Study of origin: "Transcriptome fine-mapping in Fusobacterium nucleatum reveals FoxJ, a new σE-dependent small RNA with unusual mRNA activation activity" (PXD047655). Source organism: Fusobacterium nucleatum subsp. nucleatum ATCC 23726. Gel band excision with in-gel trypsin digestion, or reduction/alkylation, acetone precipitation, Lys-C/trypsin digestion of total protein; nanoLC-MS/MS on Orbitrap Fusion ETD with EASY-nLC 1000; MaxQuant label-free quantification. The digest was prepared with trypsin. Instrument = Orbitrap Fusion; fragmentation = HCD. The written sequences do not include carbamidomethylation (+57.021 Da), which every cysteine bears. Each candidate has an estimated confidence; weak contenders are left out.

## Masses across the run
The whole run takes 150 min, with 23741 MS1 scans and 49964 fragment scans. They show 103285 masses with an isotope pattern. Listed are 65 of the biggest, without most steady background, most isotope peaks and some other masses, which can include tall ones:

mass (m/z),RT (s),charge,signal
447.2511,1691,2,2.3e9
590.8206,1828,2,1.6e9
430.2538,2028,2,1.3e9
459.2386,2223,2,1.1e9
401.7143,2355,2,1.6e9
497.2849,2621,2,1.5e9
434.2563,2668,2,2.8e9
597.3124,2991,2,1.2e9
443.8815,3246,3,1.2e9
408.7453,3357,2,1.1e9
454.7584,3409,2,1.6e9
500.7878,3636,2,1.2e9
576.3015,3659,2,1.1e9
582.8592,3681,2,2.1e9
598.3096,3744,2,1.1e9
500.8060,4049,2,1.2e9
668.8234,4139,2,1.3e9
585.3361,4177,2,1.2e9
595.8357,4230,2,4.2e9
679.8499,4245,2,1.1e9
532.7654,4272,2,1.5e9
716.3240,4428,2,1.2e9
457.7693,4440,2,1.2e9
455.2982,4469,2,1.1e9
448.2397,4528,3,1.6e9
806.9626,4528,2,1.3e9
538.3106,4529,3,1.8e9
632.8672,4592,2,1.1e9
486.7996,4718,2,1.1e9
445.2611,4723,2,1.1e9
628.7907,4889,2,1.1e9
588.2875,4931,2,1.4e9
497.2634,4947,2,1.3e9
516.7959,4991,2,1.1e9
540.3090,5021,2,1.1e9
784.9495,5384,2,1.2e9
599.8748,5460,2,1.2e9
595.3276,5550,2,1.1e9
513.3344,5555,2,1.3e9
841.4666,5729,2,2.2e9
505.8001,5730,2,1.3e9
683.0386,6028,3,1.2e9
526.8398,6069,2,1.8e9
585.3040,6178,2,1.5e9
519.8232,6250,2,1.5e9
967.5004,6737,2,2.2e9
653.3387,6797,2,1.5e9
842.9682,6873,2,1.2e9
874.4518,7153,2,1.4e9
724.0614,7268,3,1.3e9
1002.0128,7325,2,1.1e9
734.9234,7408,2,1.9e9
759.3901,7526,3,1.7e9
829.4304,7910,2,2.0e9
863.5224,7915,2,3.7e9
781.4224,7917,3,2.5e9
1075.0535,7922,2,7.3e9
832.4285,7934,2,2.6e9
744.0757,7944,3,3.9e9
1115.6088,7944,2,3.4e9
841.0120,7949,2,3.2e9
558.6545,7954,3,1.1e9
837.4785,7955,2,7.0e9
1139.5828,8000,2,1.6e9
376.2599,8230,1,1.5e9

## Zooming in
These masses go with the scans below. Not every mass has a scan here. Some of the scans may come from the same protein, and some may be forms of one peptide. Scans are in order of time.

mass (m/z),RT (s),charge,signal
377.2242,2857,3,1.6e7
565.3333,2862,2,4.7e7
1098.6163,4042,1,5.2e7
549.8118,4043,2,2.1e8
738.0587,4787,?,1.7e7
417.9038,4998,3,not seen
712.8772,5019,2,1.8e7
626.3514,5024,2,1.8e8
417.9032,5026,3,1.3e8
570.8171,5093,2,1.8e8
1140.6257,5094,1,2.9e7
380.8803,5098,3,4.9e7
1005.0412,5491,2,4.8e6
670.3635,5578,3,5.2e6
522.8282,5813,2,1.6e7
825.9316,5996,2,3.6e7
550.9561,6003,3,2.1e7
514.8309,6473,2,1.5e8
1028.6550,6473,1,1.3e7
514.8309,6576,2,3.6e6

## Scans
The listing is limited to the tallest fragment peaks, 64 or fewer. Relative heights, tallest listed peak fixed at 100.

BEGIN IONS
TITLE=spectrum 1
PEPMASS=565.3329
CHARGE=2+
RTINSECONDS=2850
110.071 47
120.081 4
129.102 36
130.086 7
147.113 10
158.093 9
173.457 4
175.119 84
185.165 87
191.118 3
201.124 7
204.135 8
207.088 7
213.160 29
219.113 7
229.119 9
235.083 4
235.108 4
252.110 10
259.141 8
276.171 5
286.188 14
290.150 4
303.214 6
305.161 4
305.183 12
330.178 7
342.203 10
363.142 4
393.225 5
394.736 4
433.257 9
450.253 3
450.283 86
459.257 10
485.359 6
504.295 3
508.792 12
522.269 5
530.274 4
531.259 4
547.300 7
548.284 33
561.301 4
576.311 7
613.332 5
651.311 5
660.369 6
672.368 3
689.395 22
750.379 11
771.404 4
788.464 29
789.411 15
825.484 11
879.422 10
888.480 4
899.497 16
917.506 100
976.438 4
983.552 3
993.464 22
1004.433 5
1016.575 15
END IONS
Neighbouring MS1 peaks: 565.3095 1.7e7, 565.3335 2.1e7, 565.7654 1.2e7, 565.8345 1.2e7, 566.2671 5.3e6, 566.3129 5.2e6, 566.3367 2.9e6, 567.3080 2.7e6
Peptide: LVEVIRDTGK
Est. probability: 99%
Source protein: Phosphoglucosamine mutase (glmM, Q8R6A7)
Fragment matches:
y1-H2O 129.102
y1-NH3 130.086
y1 147.113
a2 185.165
VE-CO internal 201.124
y2 204.135
b2 213.160
VE internal 229.119
y3 305.183
b3 342.203
y7(2+) 394.736
y8-H2O(2+) 450.253
y8(2+) 459.257
y9(2+) 508.792
y5 576.311
y6-NH3 672.368
y6 689.395
y7 788.464
b7 825.484
y8-H2O 899.497
y8 917.506
b9 983.552
y9 1016.575
Apparently also in the isolation window: HNEVEEAFR, 2+, precursor 565.77. Ions: y1 175.119, b2 252.110, y3 393.225, y4 522.269, y5 651.311, y6 750.379, y7 879.422, y8 993.464

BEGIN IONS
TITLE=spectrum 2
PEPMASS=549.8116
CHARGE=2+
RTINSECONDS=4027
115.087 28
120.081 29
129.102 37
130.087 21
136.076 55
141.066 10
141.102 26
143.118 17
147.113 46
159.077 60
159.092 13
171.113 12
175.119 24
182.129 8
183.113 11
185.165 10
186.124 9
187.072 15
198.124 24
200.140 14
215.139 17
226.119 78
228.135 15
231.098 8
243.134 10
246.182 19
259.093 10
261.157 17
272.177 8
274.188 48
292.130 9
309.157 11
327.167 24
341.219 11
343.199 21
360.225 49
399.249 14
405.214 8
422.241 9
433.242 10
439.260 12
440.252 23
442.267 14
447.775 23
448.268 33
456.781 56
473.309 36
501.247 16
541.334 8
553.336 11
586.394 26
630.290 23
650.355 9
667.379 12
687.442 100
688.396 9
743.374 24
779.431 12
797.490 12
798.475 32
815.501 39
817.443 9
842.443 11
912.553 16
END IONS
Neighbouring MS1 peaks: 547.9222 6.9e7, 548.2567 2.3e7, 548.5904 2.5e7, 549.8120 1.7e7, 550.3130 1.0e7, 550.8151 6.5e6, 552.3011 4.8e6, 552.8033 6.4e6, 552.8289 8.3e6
Peptide: DAPQTLINVK
Est. probability: 99%
Source protein: Phosphoglucosamine mutase (glmM, Q8R6A7)
Fragment matches:
y1-H2O 129.102
y1-NH3 130.087
y1 147.113
a2 159.077
b2 187.072
PQ-CO internal 198.124
IN-CO internal 200.140
TL internal 215.139
PQ internal 226.119
IN internal 228.135
y2 246.182
PQT-H2O internal 309.157
PQT internal 327.167
LIN internal 341.219
y3-NH3 343.199
y3 360.225
y7-H2O(2+) 399.249
PQTL internal 440.252
TLIN internal 442.267
y8-H2O(2+) 447.775
y8-NH3(2+) 448.268
y8(2+) 456.781
y4 473.309
PQTLI internal 553.336
y5 586.394
PQTLIN internal 667.379
y6 687.442
y7-H2O 797.490
y7-NH3 798.475
y7 815.501
y8 912.553

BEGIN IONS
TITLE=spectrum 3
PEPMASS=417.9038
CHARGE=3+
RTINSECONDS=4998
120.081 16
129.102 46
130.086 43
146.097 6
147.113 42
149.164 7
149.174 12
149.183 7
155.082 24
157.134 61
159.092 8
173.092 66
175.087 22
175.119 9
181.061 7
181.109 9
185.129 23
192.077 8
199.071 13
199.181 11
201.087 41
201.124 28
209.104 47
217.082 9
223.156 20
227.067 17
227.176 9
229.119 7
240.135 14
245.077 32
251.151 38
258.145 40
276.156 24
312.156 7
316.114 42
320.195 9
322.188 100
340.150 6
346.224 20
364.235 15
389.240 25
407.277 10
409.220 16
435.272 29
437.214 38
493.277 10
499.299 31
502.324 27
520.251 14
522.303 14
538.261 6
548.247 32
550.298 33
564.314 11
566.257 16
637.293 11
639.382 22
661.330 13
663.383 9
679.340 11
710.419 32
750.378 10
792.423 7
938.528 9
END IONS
Peptide: LAEDIAHLIEK
Est. probability: 99%
Source protein: Phosphoglucosamine mutase (glmM, Q8R6A7)
Fragment matches:
y1-H2O 129.102
y1-NH3 130.086
y1 147.113
a2 157.134
b2 185.129
y2-H2O 258.145
y2 276.156
AED internal 316.114
y5(2+) 320.195
IAH internal 322.188
HLI internal 364.235
y3 389.240
IAHL internal 435.272
DIAH internal 437.214
HLIE internal 493.277
y4 502.324
y5 639.382
y6 710.419
b7 750.378
y8 938.528

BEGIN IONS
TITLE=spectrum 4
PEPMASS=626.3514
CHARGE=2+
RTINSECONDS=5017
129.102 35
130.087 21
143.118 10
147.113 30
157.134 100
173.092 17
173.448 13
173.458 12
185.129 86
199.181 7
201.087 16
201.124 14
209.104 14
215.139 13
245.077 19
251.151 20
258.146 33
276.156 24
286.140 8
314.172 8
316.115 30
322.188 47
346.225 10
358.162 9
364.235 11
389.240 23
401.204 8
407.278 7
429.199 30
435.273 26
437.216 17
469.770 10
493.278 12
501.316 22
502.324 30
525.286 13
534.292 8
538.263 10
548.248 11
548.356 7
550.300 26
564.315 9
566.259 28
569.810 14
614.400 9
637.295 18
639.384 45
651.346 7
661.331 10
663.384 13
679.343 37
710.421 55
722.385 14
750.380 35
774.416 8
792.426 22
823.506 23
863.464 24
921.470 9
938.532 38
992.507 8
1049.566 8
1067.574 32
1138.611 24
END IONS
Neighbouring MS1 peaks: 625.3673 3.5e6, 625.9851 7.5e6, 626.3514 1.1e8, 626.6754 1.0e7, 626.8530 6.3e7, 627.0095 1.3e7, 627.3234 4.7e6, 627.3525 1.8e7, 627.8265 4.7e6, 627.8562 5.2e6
The same neutral mass as scan 3, in a different charge state and at about the same time. Shared peaks include that scan's b7, y1, y2, y3, y4, y5, y6 and y8.
Peptide: LAEDIAHLIEK
Est. probability: 99%
Source protein: Phosphoglucosamine mutase (glmM, Q8R6A7)
Fragment matches:
y1-H2O 129.102
y1-NH3 130.087
y1 147.113
a2 157.134
AE-CO internal 173.092
b2 185.129
AE internal 201.087
AH internal 209.104
ED internal 245.077
HL internal 251.151
y2-H2O 258.146
y2 276.156
b3 314.172
AED internal 316.115
IAH internal 322.188
EDI internal 358.162
HLI internal 364.235
y3 389.240
a4 401.204
b4 429.199
IAHL internal 435.273
DIAH internal 437.216
y8(2+) 469.770
HLIE internal 493.278
y4 502.324
y9-H2O(2+) 525.286
y9(2+) 534.292
y10(2+) 569.810
y5 639.384
y6 710.421
a7 722.385
b7 750.380
y7 823.506
b8 863.464
y8 938.532
y9-H2O 1049.566
y9 1067.574
y10 1138.611

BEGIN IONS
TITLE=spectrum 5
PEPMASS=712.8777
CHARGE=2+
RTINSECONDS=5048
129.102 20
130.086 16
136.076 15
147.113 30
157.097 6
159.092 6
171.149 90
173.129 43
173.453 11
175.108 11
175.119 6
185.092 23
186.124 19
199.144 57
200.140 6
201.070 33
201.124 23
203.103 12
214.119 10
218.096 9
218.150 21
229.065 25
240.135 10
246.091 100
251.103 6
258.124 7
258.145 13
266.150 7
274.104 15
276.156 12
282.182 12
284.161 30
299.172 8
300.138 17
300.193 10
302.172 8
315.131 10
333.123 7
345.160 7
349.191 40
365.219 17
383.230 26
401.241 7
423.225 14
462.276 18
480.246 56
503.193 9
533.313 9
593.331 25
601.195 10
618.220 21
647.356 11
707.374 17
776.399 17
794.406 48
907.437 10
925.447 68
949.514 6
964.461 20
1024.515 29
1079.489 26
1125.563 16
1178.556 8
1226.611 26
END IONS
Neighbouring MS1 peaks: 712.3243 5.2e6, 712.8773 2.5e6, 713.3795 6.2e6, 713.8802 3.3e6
Peptide: VVTTVMSNIGFEK
Est. probability: 99%
Source protein: Phosphoglucosamine mutase (glmM, Q8R6A7)
Fragment matches:
y1-H2O 129.102
y1-NH3 130.086
y1 147.113
a2 171.149
VT-CO internal 173.129
TT-CO internal 175.108
TT-H2O internal 185.092
b2 199.144
VT internal 201.124
TT internal 203.103
y2-H2O 258.145
y2 276.156
b3-H2O 282.182
VTT-H2O internal 284.161
b3 300.193
VTT internal 302.172
MSN internal 333.123
b4-H2O 383.230
b4 401.241
y3 423.225
y4 480.246
y5 593.331
y6 707.374
y7-H2O 776.399
y7 794.406
y8-H2O 907.437
y8 925.447
y9 1024.515
y10 1125.563
y11 1226.611
Apparently also in the isolation window: MNVDGMENAIMAK, 2+, precursor 712.33. Ions: y2 218.150, b2 246.091, b3 345.160, y3 349.191, y4 462.276, y5 533.313, y6 647.356, y9 964.461, y10 1079.489, y11 1178.556

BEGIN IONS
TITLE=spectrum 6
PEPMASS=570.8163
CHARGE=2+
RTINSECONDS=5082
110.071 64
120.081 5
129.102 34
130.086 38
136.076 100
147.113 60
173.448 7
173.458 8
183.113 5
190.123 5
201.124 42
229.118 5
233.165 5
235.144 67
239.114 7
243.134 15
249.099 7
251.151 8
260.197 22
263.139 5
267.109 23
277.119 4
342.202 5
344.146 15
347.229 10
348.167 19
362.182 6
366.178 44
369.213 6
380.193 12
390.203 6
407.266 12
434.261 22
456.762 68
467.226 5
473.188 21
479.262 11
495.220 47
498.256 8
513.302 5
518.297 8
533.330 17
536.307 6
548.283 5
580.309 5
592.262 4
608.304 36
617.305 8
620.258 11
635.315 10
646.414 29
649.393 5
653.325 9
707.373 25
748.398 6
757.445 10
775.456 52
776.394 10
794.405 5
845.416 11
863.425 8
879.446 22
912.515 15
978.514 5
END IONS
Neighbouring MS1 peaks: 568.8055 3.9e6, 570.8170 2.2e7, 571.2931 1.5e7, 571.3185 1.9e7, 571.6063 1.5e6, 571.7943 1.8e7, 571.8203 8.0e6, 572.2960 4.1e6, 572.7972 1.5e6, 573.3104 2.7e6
Peptide: DLHELVSSIK
Est. probability: 99%
Source protein: Phosphoglucosamine mutase (glmM, Q8R6A7)
Fragment matches:
imm H 110.071
y1-H2O 129.102
y1-NH3 130.086
y1 147.113
a2 201.124
b2 229.118
HE-CO internal 239.114
EL internal 243.134
HE-H2O internal 249.099
LH internal 251.151
y2 260.197
HE internal 267.109
ELV internal 342.202
y3 347.229
b3-H2O 348.167
LHE-H2O internal 362.182
b3 366.178
LHE internal 380.193
y4 434.261
y8(2+) 456.762
a4 467.226
HELV internal 479.262
b4 495.220
y9(2+) 513.302
y5 533.330
a5 580.309
b5 608.304
y6 646.414
b6 707.373
y7-H2O 757.445
y7 775.456
b7-H2O 776.394
b7 794.405
b8-H2O 863.425
y8 912.515
Apparently also in the isolation window: YVDDIEFIK, 2+, precursor 571.29. Ions: b2 263.139, y3 407.266, y4 536.307, y5 649.393, y7 879.446, y8 978.514

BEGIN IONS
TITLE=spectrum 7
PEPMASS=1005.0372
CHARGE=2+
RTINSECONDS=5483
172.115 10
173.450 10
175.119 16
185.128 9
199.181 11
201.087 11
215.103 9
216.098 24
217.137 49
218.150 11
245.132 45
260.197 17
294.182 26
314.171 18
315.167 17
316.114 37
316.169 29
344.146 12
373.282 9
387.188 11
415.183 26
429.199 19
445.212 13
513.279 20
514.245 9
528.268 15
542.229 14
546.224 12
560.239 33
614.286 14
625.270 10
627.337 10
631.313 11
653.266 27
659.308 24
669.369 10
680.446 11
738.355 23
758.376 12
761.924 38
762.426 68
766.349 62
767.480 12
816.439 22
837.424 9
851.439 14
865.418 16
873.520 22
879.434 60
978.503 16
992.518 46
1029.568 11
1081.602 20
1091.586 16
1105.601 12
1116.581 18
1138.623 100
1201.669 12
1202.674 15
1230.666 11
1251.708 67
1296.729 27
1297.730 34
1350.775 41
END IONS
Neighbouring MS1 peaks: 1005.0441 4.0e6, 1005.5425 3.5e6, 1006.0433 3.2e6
Peptide: MLAEDVVIGGEQSGHIILK
Est. probability: 50%
Could also be: MIAEDVVIGGEQSGHIILK (50%)
Source protein: Phosphoglucosamine mutase (glmM, Q8R6A7)
Fragment matches (first sequence):
a2 217.137
b2 245.132
y2 260.197
LAE internal 314.171
AED internal 316.114
b3 316.169
EDV internal 344.146
y3 373.282
AEDV internal 415.183
LAED internal 429.199
b4 445.212
b5-H2O 542.229
b5 560.239
a6 631.313
b6 659.308
y6 680.446
b7 758.376
y7 767.480
y10 1081.602
y11 1138.623
y12 1251.708
y13 1350.775

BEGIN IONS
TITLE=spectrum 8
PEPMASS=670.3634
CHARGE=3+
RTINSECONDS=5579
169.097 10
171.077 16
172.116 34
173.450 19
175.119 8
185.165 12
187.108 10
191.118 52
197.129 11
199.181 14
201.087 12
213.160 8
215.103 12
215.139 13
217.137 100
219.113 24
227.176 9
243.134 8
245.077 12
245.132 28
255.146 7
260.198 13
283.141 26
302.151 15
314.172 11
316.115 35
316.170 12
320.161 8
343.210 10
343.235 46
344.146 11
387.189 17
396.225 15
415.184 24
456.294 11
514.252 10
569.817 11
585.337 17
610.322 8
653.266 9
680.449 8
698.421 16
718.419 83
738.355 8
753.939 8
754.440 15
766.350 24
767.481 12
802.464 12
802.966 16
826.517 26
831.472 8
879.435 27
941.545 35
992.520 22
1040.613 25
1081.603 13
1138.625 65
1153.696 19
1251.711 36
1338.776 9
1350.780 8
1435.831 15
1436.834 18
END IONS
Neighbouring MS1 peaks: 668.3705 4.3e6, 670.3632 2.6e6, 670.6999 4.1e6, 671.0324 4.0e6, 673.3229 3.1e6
Peptide: MLAEDVVIGGEQSGHIILK
Est. probability: 50%
Could also be: MIAEDVVIGGEQSGHIILK (50%)
Source protein: Phosphoglucosamine mutase (glmM, Q8R6A7)
Fragment matches (first sequence):
a2 217.137
b2 245.132
y2 260.198
LAE internal 314.172
AED internal 316.115
b3 316.170
EDV internal 344.146
AEDV internal 415.184
y11(2+) 569.817
y6 680.449
y7 767.481
y10 1081.603
y11 1138.625
y12 1251.711
y13 1350.780
Apparently also in the isolation window: AFTSPAPGQLVDKIEIAPR, 3+, precursor 670.70. Ions: y1 175.119, b2 219.113, b3 320.161, y3 343.210, y4 456.294, y5 585.337, y6 698.421, y7 826.517, y8 941.545, y9 1040.613, y10 1153.696, y12 1338.776, y13 1435.831

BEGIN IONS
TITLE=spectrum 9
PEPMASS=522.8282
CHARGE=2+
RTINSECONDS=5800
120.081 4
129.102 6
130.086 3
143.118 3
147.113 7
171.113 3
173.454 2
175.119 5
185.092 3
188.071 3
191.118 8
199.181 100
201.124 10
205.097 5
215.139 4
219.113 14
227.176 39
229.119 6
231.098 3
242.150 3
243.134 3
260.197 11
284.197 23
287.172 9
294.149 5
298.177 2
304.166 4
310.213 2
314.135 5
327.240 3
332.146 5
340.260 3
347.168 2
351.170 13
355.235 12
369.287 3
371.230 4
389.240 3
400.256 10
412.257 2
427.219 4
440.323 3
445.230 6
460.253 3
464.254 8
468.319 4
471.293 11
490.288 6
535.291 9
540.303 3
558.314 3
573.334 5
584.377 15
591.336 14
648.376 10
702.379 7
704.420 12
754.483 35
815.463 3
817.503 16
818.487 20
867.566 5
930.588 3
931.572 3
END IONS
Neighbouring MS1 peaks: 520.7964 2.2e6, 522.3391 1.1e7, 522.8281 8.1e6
Peptide: IIGILALGM[Oxidation]K
Est. probability: 99%
Source protein: Phosphoglucosamine mutase (glmM, Q8R6A7)
Fragment matches:
y1-H2O 129.102
y1-NH3 130.086
IG-CO internal 143.118
y1 147.113
IG internal 171.113
a2 199.181
b2 227.176
ALG internal 242.150
b3 284.197
y3-CH4SO 287.172
y2 294.149
y3 351.170
GILA internal 355.235
y4-CH4SO 400.256
y4 464.254
y5-CH4SO 471.293
y5 535.291
y6-CH4SO 584.377
y6 648.376
y8-CH4SO 754.483
y8 818.487
y9-CH4SO 867.566
y9 931.572
Apparently also in the isolation window: LLLLTTELK, 2+, precursor 522.34. Ions: y2 260.197, b3 340.260, y3 389.240, y4 490.288, y5 591.336, y6 704.420, y7 817.503, y8 930.588

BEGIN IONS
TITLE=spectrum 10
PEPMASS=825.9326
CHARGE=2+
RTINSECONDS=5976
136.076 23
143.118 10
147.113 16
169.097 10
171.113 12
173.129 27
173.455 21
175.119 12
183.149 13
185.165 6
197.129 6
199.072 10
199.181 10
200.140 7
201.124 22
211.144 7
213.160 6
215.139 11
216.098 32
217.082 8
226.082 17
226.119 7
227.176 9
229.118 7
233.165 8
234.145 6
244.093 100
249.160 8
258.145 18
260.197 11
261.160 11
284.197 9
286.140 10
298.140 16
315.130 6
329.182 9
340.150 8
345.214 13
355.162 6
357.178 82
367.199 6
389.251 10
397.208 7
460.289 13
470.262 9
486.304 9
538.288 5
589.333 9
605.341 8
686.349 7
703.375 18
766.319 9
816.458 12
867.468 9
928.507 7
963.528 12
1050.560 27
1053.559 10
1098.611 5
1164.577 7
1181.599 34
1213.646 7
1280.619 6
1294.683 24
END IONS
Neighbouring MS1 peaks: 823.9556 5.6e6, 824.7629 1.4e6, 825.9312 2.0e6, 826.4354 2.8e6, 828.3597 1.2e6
Peptide: NEIIMSFINEANKK
Est. probability: 99%
Source protein: Phosphoglucosamine mutase (glmM, Q8R6A7)
Fragment matches:
y1 147.113
II-CO internal 199.181
a2 216.098
b2-H2O 226.082
II internal 227.176
FI-CO internal 233.165
b2 244.093
FI internal 261.160
NEA internal 315.130
a3 329.182
b3-NH3 340.150
b3 357.178
y3 389.251
y4 460.289
b4 470.262
y5 589.333
y6-NH3 686.349
y6 703.375
y7 816.458
y8 963.528
y9 1050.560
y10-NH3 1164.577
y10 1181.599
y11 1294.683

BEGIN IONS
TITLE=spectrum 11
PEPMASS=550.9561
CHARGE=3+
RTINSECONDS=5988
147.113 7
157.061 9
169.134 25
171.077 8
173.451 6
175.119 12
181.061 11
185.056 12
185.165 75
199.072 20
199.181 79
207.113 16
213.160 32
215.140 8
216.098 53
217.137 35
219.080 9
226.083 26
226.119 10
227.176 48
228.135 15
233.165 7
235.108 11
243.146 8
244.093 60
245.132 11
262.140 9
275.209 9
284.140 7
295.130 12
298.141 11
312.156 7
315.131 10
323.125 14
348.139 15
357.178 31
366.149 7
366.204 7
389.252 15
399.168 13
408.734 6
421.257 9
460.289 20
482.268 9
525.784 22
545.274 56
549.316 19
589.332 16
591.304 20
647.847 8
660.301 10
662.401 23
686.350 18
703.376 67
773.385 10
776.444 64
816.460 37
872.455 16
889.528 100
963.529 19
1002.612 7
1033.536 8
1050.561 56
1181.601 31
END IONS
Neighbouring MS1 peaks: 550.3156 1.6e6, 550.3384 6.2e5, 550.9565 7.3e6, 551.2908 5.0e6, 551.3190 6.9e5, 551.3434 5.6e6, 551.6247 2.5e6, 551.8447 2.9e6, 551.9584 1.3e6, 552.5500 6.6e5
The same neutral mass as scan 10, at another charge and at about the same time. The peaks in common include that scan's y3, y4, y5, y6, y7, y8, y9 and y10.
Peptide: NEIIMSFINEANKK
Est. probability: 99%
Source protein: Phosphoglucosamine mutase (glmM, Q8R6A7)
Fragment matches:
y1 147.113
SF-CO internal 207.113
a2 216.098
IM-CO internal 217.137
MS internal 219.080
b2-H2O 226.083
IN internal 228.135
SF internal 235.108
NK internal 243.146
b2 244.093
IM internal 245.132
y2 275.209
NEA internal 315.131
MSF-H2O internal 348.139
b3 357.178
MSF internal 366.149
y3 389.252
y7(2+) 408.734
y4 460.289
y8(2+) 482.268
y9(2+) 525.784
y5 589.332
y10(2+) 591.304
y11(2+) 647.847
y6-NH3 686.350
y6 703.376
y7 816.460
y8 963.529
y9-NH3 1033.536
y9 1050.561
y10 1181.601
Apparently also in the isolation window: LLVIDPWDK, 2+, precursor 549.81. Ions: b2 227.176, y2 262.140, y4 545.274, y5 660.301, y6 773.385, y7 872.455

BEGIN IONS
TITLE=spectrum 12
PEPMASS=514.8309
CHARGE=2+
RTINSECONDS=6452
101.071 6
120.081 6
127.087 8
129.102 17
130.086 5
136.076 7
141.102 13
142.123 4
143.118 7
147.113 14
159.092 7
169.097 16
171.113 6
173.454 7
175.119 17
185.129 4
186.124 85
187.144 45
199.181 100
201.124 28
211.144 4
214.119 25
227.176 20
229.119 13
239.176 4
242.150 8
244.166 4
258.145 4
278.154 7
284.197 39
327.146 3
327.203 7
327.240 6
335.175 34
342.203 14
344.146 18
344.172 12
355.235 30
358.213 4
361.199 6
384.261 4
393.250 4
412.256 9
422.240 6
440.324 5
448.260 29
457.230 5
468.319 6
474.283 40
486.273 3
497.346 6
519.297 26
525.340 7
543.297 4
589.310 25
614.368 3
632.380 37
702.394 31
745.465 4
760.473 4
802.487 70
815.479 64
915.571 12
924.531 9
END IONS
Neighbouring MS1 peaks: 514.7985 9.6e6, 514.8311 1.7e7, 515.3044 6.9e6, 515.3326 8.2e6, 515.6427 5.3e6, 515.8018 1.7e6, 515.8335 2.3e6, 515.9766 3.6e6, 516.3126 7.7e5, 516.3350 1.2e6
Relative to scan 9, this peptide measures about 15.99 Da lighter. Shared peaks include scan 9's b2, b3 and y1. Shifted by that mass: scan 9's y2 to 278.154, y3 to 335.175, y4 to 448.260, y5 to 519.297, y6 to 632.380.
Peptide: IIGILALGMK
Est. probability: 99%
Source protein: Phosphoglucosamine mutase (glmM, Q8R6A7)
Fragment matches:
y1-H2O 129.102
y1-NH3 130.086
y1 147.113
a2 199.181
b2 227.176
ALG internal 242.150
y2 278.154
b3 284.197
y3 335.175
GILA internal 355.235
y4 448.260
y5 519.297
y6 632.380
y7 745.465
y8 802.487
y9 915.571
Apparently also in the isolation window: NVLIDLWR, 2+, precursor 514.80. Ions: y1 175.119, b2 214.119, b3 327.203, y2 361.199, y3 474.283, y4 589.310, y5 702.394, y6 815.479

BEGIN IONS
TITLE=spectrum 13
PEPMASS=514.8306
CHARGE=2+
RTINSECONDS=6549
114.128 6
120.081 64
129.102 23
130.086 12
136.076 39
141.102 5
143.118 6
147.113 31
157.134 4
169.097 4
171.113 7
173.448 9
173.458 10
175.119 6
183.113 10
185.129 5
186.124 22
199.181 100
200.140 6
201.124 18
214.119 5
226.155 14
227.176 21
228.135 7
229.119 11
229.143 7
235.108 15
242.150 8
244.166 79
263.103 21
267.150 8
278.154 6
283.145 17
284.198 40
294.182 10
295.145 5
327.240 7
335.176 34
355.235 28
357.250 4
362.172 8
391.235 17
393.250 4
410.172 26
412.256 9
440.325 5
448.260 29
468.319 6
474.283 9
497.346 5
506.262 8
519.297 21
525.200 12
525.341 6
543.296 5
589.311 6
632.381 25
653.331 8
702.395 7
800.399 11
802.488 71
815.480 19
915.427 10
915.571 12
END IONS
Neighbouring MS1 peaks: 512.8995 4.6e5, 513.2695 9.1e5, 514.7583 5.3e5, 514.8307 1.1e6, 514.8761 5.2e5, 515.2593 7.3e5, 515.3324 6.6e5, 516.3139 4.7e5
Same precursor as scan 12, but 2 min later. Recurring here: scan 12's y1, y2, y3, y4, y5, y6, y8 and y9.
Peptide: IIGILALGMK
Est. probability: 99%
Source protein: Phosphoglucosamine mutase (glmM, Q8R6A7)
Fragment matches:
y1-H2O 129.102
y1-NH3 130.086
y1 147.113
a2 199.181
b2 227.176
ALG internal 242.150
y2 278.154
b3 284.198
y3 335.176
GILA internal 355.235
y4 448.260
y5 519.297
y6 632.381
y8 802.488
y9 915.571
Apparently also in the isolation window: IDFFDFPK, 2+, precursor 514.76. Ions: b2 229.119, y2 244.166, y3 391.235, y4 506.262, y5 653.331, y6 800.399, y7 915.427

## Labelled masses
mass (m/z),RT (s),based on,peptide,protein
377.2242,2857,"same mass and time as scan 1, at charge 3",LVEVIRDTGK,glmM
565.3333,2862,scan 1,LVEVIRDTGK,glmM
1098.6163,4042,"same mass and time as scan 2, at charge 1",DAPQTLINVK,glmM
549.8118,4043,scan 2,DAPQTLINVK,glmM
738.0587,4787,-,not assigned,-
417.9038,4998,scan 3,LAEDIAHLIEK,glmM
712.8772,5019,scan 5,VVTTVMSNIGFEK,glmM
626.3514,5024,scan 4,LAEDIAHLIEK,glmM
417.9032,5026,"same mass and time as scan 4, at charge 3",LAEDIAHLIEK,glmM
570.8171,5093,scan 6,DLHELVSSIK,glmM
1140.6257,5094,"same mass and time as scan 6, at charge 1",DLHELVSSIK,glmM
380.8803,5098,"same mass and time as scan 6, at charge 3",DLHELVSSIK,glmM
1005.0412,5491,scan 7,MLAEDVVIGGEQSGHIILK (I or L uncertain),glmM
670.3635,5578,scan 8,MLAEDVVIGGEQSGHIILK (I or L uncertain),glmM
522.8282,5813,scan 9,IIGILALGM[Oxidation]K,glmM
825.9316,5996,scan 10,NEIIMSFINEANKK,glmM
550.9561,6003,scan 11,NEIIMSFINEANKK,glmM
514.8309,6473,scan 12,IIGILALGMK,glmM
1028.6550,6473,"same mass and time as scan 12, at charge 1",IIGILALGMK,glmM
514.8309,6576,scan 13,IIGILALGMK,glmM

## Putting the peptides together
- Scans 1, 2, 3, 4, 5, 6, 7, 8, 9, 10, 11, 12 and 13: 8 peptides of Phosphoglucosamine mutase (glmM, Q8R6A7). These scans cover residues 265-274, 284-296, 319-337, 352-381, 393-406 and 439-449 of its 452 residues.